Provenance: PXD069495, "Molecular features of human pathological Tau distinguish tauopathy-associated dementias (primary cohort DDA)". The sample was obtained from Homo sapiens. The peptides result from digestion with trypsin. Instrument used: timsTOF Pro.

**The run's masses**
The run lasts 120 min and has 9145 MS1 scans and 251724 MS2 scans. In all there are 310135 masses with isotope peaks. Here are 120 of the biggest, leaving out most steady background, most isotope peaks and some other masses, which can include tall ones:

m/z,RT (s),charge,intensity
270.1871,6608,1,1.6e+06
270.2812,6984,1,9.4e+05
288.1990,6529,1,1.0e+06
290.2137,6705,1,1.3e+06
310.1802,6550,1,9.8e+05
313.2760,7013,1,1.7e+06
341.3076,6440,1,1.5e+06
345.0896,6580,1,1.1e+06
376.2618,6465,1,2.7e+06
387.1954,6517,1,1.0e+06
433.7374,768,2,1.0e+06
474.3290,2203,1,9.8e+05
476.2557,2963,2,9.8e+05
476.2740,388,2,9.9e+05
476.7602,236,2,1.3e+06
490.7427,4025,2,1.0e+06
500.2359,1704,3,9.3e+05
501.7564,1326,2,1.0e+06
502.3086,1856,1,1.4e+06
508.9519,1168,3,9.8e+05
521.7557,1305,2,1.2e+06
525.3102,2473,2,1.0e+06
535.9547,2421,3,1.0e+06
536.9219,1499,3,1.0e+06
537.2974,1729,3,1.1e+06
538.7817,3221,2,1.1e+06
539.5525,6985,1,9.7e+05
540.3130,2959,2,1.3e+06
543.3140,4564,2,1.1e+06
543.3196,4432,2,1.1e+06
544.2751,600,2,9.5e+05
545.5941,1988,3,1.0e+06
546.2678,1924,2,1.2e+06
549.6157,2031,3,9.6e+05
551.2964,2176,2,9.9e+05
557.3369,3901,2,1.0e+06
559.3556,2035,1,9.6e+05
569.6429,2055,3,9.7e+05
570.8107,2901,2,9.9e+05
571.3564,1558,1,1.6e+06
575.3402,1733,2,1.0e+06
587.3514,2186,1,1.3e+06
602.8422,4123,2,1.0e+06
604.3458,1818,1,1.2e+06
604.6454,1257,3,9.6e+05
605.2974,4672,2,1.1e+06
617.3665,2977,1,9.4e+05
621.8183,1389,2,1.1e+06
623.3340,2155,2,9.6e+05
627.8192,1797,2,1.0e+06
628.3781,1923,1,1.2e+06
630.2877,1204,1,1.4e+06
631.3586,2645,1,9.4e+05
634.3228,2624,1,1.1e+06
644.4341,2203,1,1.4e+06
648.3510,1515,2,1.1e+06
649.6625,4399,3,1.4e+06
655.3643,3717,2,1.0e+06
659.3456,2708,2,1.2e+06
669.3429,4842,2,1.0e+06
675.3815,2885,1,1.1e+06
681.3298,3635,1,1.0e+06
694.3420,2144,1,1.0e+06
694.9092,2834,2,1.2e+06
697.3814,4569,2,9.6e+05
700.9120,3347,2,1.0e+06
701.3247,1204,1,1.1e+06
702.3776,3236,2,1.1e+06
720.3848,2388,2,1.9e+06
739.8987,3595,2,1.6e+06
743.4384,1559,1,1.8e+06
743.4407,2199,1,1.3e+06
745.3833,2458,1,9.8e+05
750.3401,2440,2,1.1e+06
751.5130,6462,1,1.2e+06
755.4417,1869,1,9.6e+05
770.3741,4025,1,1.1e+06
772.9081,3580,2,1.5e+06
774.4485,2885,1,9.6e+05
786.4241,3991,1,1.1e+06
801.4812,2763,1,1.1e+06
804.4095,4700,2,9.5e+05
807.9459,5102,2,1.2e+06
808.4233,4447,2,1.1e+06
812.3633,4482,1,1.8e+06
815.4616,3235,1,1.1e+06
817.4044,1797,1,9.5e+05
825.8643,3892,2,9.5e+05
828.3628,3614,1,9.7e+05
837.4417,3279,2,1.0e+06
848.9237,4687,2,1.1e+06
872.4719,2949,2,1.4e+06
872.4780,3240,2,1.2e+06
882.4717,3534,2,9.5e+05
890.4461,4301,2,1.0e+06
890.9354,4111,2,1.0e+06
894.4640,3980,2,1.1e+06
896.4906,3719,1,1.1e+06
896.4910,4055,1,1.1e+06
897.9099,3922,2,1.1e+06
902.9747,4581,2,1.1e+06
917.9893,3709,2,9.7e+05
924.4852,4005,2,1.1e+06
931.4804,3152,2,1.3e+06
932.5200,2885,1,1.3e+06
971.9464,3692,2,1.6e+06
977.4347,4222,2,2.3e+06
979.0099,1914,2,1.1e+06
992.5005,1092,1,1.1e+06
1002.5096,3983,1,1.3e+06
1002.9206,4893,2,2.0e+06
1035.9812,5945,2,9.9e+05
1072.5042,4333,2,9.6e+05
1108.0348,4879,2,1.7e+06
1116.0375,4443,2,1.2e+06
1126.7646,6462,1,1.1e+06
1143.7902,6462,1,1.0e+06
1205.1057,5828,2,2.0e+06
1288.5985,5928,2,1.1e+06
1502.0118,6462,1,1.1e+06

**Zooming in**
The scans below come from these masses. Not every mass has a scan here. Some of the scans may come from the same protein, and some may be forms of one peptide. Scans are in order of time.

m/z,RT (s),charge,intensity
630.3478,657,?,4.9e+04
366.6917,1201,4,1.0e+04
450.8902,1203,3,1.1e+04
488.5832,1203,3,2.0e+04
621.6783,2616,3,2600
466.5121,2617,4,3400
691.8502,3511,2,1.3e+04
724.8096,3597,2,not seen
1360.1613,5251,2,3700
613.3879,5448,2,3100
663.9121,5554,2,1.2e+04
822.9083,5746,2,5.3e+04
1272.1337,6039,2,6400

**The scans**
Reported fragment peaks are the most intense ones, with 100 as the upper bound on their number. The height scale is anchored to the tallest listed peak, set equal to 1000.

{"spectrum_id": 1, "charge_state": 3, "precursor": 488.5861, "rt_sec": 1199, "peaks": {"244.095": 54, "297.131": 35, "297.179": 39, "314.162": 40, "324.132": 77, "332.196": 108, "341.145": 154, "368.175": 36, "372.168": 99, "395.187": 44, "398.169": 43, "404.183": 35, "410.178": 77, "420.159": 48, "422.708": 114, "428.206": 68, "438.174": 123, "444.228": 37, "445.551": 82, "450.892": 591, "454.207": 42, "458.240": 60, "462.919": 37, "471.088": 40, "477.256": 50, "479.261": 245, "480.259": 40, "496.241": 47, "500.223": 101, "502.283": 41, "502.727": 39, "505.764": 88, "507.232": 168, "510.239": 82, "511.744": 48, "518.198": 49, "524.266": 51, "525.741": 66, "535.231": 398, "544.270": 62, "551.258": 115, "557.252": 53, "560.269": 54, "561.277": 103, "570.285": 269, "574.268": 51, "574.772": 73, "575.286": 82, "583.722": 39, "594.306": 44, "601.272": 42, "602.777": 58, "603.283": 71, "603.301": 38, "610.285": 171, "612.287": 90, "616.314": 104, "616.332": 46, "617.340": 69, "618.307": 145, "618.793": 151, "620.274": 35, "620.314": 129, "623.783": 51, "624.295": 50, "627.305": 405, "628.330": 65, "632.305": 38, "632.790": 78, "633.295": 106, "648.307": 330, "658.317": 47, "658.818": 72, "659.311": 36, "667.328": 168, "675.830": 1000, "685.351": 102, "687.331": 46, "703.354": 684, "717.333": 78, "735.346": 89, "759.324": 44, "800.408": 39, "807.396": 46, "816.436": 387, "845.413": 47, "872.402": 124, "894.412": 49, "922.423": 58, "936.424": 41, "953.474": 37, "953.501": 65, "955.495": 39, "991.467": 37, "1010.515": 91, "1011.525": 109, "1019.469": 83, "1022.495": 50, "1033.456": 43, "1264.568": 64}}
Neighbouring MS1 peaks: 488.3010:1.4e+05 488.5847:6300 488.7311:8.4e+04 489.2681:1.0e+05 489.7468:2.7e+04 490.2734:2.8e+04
Assignment: IPNEGHISHFQGK (prob. 99%)
Explained peaks: 332.20 is y3, 479.26 is y4, 616.31 is y5, 703.35 is y6, 816.44 is y7, 953.50 is y8, 477.26 is y8++, 1010.52 is y9, 505.76 is y9++, 570.29 is y10++, 627.31 is y11++, 675.83 is y12++, 450.89 is y12+++, 648.31 is b6, 659.31 is b12++, 685.35 is y6-H2O, 561.28 is y10-H2O++, 618.31 is y11-H2O++, 618.79 is y11-NH3++, 667.33 is y12-NH3++, 620.31 is a6, 324.13 is EGH internal, 341.15 is PNE internal, 372.17 is SHF internal, 398.17 is PNEG internal, 438.17 is NEGH internal, 500.22 is SHFQ internal, 1011.53 is y9 M+1

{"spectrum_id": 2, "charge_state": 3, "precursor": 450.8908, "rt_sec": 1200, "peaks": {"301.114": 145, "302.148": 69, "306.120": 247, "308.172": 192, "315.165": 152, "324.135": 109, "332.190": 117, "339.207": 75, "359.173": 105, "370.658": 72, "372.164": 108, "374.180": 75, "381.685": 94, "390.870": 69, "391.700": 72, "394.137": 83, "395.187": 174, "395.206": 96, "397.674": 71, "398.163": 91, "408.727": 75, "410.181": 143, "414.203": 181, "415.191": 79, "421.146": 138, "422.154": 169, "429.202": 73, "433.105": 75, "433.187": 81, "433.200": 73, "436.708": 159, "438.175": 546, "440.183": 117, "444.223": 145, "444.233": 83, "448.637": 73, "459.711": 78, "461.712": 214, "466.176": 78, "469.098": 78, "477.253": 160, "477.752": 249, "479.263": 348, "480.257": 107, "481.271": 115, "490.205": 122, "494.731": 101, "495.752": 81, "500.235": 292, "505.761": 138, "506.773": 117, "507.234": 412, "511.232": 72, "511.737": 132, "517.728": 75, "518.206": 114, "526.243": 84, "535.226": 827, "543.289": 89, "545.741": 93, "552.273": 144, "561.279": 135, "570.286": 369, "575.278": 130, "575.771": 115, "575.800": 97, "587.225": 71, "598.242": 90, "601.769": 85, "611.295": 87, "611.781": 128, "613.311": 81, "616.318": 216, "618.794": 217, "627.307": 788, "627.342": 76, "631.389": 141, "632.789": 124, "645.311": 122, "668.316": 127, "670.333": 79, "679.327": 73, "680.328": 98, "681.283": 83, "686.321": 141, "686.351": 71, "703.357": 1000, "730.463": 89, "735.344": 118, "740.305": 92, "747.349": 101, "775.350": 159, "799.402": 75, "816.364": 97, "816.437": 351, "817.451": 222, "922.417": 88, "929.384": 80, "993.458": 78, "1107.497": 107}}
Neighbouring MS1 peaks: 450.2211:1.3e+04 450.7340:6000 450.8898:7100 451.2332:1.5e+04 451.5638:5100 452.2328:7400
Relative to scan 1, the neutral mass is about 113.09 Da lighter. The two peak together, so the shorter may have broken off the longer in the ion source. Shared peaks include that scan's y4, y5, y6, y7, y8++, y9++, y10++ and y11++. Moved by the same mass: that scan's b6 to 535.23 (b5 here).
Assignment: PNEGHISHFQGK (prob. 99%)
Explained peaks: 332.19 is y3, 479.26 is y4, 616.32 is y5, 703.36 is y6, 816.44 is y7, 408.73 is y7++, 477.25 is y8++, 505.76 is y9++, 570.29 is y10++, 627.31 is y11++, 398.16 is b4, 535.23 is b5, 735.34 is b7, 436.71 is b8++, 315.17 is y3-NH3, 686.32 is y6-NH3, 799.40 is y7-NH3, 561.28 is y10-H2O++, 618.79 is y11-NH3++, 518.21 is b5-NH3, 359.17 is b7-H2O++, 507.23 is a5, 301.11 is NEG internal, 308.17 is GHI internal, 395.21 is GHIS internal, 438.18 is NEGH internal

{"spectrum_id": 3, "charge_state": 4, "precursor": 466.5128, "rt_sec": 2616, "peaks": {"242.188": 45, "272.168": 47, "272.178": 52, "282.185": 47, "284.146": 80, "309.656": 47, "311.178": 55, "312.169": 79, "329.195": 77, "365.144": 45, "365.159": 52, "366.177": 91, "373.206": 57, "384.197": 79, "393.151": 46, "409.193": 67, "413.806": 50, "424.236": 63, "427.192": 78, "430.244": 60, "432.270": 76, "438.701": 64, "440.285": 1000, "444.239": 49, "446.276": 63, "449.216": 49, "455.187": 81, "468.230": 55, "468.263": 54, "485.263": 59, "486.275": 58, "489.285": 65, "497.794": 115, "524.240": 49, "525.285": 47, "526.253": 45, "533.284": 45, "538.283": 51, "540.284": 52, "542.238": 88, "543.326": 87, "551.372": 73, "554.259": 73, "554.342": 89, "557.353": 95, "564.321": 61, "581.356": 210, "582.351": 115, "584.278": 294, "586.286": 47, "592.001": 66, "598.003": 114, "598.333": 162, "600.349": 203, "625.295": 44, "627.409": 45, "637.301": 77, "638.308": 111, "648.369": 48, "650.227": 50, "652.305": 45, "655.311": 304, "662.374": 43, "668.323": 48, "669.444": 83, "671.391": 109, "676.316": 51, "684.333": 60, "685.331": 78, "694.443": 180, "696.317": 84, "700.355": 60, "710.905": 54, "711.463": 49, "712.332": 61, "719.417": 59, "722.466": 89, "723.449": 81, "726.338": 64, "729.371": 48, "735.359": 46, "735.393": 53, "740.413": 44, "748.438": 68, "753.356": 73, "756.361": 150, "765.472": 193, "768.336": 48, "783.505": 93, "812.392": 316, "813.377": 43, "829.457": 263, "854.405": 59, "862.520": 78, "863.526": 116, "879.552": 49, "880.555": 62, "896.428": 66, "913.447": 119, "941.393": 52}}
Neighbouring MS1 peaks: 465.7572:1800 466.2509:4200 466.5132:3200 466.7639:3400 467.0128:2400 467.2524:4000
Assignment: ATNRPDTLDPALLRPGR (prob. 99%)
Explained peaks: 329.20 is y3, 711.46 is y6, 879.55 is y8, 440.29 is y8++, 497.79 is y9++, 554.34 is y10++, 662.37 is y12++, 710.91 is y13++, 564.32 is y15+++, 598.00 is y16+++, 540.28 is b5, 655.31 is b6, 756.36 is b7, 312.17 is y3-NH3, 468.26 is y4-NH3, 581.36 is y5-NH3, 694.44 is y6-NH3, 765.47 is y7-NH3, 862.52 is y8-NH3, 489.29 is y9-NH3++, 637.30 is b6-H2O, 598.33 is y16+++ M+1

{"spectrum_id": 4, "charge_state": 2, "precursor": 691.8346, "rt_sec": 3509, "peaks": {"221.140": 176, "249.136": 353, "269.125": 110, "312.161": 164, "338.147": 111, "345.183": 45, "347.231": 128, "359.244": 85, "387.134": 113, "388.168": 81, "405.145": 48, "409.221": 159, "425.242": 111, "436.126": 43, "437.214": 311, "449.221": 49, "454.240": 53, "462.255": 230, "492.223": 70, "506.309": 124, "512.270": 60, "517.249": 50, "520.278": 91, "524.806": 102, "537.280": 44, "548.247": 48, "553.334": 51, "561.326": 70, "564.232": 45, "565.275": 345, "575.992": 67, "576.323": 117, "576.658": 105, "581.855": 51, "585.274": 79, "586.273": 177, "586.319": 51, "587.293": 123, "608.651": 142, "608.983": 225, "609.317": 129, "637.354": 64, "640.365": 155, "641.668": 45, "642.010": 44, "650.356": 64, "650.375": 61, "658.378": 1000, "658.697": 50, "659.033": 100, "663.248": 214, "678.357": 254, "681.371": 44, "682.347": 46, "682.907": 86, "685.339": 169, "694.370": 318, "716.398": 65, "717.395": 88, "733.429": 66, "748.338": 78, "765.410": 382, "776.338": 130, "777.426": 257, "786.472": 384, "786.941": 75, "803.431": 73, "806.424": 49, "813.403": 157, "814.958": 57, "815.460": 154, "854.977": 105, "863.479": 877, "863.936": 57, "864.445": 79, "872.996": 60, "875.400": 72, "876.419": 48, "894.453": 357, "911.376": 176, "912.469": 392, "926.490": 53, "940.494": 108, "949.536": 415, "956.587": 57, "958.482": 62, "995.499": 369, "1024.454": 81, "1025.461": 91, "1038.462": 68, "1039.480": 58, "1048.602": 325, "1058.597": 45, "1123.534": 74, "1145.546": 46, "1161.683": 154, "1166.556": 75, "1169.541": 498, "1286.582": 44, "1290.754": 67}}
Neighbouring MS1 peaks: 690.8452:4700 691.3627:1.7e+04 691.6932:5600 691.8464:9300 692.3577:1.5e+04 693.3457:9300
Assignment: NVC[Propionamide]TEAGMFAIR (prob. 99%)
Explained peaks: 359.24 is y3, 506.31 is y4, 637.35 is y5, 694.37 is y6, 765.41 is y7, 894.45 is y8, 995.50 is y9, 1169.54 is y10, 585.27 is y10++, 388.17 is b3

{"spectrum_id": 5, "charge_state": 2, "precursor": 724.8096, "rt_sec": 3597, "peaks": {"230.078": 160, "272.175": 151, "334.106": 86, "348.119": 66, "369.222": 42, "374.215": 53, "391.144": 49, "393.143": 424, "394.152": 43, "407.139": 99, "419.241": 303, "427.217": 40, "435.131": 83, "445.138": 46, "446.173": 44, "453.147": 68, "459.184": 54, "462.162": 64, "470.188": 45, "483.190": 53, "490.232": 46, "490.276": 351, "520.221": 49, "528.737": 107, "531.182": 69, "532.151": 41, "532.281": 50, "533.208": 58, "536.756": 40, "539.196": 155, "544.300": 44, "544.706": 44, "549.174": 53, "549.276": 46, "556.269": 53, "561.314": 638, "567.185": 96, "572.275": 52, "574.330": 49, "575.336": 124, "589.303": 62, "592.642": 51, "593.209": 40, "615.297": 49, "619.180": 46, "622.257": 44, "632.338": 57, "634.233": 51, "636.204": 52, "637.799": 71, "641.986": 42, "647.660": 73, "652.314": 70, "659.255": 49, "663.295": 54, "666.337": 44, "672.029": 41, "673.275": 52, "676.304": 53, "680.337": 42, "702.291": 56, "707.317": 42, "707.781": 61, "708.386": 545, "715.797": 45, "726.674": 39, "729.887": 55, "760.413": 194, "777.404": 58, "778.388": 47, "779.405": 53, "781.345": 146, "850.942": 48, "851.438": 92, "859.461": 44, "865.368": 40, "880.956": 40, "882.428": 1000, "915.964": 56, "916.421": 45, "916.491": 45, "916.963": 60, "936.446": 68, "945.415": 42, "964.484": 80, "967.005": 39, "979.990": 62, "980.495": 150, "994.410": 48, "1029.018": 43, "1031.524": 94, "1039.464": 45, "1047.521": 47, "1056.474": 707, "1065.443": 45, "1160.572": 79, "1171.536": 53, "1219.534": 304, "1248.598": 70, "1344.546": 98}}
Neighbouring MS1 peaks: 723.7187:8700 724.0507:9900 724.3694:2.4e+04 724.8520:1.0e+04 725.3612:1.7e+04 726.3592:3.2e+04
Assignment: NDYC[Propionamide]C[Propionamide]FAAFPR (prob. 99%)
Explained peaks: 272.18 is y2, 419.24 is y3, 490.28 is y4, 561.31 is y5, 708.39 is y6, 882.43 is y7, 1056.47 is y8, 528.74 is y8++, 1219.53 is y9, 230.08 is b2, 393.14 is b3, 567.19 is b4, 1039.46 is y8-NH3, 520.22 is y8-NH3++, 549.17 is b4-H2O, 715.80 is precursor-H2O++, 453.15 is DYC[Propionamide] internal

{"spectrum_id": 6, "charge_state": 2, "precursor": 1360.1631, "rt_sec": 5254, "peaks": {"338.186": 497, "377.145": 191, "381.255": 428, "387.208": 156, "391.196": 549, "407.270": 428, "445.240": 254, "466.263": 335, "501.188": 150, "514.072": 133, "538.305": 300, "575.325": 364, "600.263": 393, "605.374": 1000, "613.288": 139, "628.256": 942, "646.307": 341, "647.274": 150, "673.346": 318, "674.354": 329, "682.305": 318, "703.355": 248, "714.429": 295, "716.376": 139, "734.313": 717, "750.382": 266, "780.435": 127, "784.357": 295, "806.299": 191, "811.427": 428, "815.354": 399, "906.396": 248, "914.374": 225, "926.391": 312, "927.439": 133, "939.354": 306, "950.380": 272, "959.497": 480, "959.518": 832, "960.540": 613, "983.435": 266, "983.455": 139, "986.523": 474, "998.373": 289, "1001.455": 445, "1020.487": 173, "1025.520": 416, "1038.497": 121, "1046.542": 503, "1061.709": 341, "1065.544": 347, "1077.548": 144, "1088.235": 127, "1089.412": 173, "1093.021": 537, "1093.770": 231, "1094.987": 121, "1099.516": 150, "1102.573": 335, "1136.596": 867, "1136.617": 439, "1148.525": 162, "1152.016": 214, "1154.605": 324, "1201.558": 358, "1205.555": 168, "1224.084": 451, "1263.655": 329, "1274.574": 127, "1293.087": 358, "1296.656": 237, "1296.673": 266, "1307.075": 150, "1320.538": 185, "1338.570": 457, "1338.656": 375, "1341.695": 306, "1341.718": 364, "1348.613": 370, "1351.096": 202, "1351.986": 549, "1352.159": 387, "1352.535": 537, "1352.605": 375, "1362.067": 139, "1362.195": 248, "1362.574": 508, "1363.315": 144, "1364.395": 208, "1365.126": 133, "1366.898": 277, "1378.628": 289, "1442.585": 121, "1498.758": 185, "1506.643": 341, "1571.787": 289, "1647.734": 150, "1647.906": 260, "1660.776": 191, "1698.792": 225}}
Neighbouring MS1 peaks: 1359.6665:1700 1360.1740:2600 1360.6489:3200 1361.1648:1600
Assignment: GAGPESEPYIFQ[Deamidated]TPEGVPEQPTFLK (prob. 60%)
Explained peaks: 407.27 is y3, 605.37 is y5, 959.52 is y8, 1341.70 is y12, 1571.79 is y14, 1046.54 is y18++, 628.26 is b7, 1001.46 is b10, 1148.53 is b11, 1378.63 is b13, 983.46 is b10-H2O, 600.26 is a7

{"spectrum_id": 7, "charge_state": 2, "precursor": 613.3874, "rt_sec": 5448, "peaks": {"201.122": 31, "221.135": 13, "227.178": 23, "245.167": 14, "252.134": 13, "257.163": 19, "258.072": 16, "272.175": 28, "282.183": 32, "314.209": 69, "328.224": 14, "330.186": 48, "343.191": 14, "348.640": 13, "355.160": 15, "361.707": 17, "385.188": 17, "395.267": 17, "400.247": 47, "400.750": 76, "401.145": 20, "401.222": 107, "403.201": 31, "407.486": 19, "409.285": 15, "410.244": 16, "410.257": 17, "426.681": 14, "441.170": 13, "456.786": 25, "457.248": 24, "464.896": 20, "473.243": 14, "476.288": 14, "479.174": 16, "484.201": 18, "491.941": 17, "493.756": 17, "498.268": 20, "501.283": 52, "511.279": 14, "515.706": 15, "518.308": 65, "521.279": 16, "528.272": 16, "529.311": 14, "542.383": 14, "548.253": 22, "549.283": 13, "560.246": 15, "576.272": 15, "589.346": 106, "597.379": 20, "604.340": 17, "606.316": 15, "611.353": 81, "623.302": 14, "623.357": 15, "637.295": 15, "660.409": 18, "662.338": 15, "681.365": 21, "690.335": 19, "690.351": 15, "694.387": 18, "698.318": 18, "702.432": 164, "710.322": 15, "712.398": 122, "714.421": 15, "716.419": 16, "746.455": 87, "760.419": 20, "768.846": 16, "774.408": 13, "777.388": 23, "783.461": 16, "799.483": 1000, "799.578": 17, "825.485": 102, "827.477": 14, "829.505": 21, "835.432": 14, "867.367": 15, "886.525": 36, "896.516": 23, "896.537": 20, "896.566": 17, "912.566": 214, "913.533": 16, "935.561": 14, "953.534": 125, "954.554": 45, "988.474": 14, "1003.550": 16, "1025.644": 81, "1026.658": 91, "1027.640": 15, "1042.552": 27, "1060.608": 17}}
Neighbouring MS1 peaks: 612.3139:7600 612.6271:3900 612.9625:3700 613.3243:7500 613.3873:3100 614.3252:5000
Assignment: TVILPLAPFVR (prob. 99%)
Explained peaks: 518.31 is y4, 589.35 is y5, 702.43 is y6, 799.48 is y7, 400.25 is y7++, 912.57 is y8, 456.79 is y8++, 1025.64 is y9, 201.12 is b2, 314.21 is b3, 257.16 is y2-NH3, 501.28 is y4-NH3, 409.29 is b4-H2O, 282.18 is PLA internal, 395.27 is LPLA internal

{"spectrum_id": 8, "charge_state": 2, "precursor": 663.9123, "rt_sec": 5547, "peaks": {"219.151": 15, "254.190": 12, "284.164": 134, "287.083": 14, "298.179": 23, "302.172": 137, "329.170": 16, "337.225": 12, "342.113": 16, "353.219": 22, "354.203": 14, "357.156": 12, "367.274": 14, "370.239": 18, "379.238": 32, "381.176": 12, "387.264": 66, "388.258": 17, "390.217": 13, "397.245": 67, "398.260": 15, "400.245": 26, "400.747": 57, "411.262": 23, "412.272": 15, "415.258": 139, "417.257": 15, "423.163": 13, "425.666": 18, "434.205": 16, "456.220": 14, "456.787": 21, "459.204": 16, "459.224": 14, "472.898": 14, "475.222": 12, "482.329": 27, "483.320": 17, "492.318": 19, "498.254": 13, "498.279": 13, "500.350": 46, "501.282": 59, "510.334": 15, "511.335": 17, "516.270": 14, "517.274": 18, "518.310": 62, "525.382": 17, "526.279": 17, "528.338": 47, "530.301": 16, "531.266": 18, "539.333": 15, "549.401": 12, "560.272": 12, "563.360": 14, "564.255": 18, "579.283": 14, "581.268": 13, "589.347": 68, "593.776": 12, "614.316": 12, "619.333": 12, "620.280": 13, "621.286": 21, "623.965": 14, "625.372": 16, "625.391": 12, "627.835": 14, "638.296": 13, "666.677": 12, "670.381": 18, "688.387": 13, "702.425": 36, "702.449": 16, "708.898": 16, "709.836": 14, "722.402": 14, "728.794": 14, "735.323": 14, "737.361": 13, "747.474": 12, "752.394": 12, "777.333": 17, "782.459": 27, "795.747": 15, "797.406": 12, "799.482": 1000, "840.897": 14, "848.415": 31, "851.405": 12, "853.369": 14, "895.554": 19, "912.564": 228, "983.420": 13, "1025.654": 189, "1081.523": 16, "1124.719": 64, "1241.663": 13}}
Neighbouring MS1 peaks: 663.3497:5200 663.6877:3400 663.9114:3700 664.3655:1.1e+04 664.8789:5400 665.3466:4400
Relative to scan 7, this peptide measures about 101.05 Da heavier. Shared peaks include scan 7's y4, y5, y6, y7, y7++, y8, y8++ and y9. Shifted by that mass: that scan's b2 to 302.17 (b3 here), b3 to 415.26 (b4 here).
Assignment: TTVILPLAPFVR (prob. 99%)
Explained peaks: 518.31 is y4, 589.35 is y5, 702.43 is y6, 799.48 is y7, 400.25 is y7++, 912.56 is y8, 456.79 is y8++, 1025.65 is y9, 1124.72 is y10, 302.17 is b3, 415.26 is b4, 528.34 is b5, 625.39 is b6, 501.28 is y4-NH3, 782.46 is y7-NH3, 284.16 is b3-H2O, 397.25 is b4-H2O, 510.33 is b5-H2O, 625.37 is PLAPFV internal

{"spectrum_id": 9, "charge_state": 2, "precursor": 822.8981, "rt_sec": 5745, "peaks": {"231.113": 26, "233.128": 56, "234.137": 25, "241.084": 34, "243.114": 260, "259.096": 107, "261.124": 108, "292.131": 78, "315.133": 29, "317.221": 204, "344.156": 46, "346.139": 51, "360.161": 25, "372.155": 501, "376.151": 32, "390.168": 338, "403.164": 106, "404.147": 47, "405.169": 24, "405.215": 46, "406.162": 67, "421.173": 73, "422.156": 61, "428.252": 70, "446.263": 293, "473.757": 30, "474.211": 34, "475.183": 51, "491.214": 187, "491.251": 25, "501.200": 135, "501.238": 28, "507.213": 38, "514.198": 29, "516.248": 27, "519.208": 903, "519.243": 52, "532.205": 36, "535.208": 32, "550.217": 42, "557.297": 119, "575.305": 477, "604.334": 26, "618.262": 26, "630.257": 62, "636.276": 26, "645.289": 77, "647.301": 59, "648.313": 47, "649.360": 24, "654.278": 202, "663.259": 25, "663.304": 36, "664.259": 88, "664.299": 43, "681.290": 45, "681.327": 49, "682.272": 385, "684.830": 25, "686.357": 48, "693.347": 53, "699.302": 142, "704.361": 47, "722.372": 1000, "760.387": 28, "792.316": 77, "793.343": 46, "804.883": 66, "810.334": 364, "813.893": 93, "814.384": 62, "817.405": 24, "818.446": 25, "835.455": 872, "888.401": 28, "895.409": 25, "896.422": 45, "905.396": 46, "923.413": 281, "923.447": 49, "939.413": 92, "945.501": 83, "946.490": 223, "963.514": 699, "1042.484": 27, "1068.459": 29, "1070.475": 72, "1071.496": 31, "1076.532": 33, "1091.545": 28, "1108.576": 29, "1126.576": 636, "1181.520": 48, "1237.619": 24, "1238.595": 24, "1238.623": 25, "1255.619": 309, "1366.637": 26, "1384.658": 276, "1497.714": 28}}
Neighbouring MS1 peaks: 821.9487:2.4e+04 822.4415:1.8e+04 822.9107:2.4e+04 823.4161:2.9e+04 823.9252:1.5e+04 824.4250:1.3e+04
Assignment: FEEEFIKMRMER (prob. 95%)
Explained peaks: 963.51 is y7, 684.83 is y10++, 1497.71 is y11, 406.16 is b3, 535.21 is b4, 682.27 is b5, 923.45 is b7, 945.50 is y7-H2O, 946.49 is y7-NH3, 473.76 is y7-NH3++, 664.26 is b5-H2O, 519.24 is b8-NH3++, 654.28 is a5, 813.89 is precursor-H2O++, 814.38 is precursor-NH3++

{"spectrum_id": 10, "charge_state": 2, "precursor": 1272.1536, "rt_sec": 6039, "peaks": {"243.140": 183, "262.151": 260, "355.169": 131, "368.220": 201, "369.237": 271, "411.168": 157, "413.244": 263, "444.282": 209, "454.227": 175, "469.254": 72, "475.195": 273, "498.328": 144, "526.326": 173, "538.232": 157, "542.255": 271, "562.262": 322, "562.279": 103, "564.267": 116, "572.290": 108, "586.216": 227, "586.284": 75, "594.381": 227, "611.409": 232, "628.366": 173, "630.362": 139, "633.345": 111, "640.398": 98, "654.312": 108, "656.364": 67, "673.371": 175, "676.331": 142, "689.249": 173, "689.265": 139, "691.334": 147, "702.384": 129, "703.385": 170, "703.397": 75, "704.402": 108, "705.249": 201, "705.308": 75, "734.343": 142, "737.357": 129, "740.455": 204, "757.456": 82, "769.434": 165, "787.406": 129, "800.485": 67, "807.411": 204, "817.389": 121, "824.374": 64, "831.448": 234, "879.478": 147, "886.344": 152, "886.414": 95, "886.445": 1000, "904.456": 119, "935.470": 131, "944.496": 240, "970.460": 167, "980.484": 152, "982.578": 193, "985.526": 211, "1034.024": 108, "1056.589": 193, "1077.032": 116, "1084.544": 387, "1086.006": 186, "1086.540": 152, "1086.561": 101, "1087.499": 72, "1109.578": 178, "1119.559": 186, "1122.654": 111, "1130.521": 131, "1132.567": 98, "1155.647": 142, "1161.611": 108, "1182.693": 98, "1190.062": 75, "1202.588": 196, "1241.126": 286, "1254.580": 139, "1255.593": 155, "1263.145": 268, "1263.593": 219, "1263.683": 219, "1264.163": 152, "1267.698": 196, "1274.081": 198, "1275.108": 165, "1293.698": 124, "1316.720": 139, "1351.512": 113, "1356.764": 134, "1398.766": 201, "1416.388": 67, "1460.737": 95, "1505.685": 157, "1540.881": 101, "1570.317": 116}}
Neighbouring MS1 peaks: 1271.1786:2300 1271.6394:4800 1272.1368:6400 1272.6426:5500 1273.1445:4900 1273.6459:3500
Assignment: GEILLLEC[Propionamide]FAEGLPTPQVDWNK (prob. 60%)
Explained peaks: 562.26 is y4, 886.45 is y7, 1084.54 is y9, 413.24 is b4, 526.33 is b5, 970.46 is y8-NH3, 498.33 is a5, 1263.15 is precursor-H2O++

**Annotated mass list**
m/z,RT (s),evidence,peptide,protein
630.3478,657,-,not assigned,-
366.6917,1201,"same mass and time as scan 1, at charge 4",IPNEGHISHFQGK,CHL1
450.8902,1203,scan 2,PNEGHISHFQGK,CHL1
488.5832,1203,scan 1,IPNEGHISHFQGK,CHL1
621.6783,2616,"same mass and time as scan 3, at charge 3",ATNRPDTLDPALLRPGR,PSMC6
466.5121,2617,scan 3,ATNRPDTLDPALLRPGR,PSMC6
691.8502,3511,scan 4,NVC[Propionamide]TEAGMFAIR,PSMC6
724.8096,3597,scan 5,NDYC[Propionamide]C[Propionamide]FAAFPR,CHL1
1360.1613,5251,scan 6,GAGPESEPYIFQ[Deamidated]TPEGVPEQPTFLK (uncertain),"CHL1, if the peptide is right"
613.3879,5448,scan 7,TVILPLAPFVR,CHL1
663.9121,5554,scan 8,TTVILPLAPFVR,CHL1
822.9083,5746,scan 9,FEEEFIKMRMER,SNX9
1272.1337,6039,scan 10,GEILLLEC[Propionamide]FAEGLPTPQVDWNK (uncertain),"CHL1, if the peptide is right"

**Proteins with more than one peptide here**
- Scans 1, 2, 5, 7 and 8: 5 peptides of Neural cell adhesion molecule L1-like protein (CHL1, O00533). These scans cover residues 94-106, 200-210 and 670-681 of its 1208 residues. Scans 6 and 10 may belong here too.
- Scans 3 and 4: 2 peptides of 26S proteasome regulatory subunit 10B (PSMC6, P62333). These scans cover residues 278-294 and 345-356 of its 389 residues.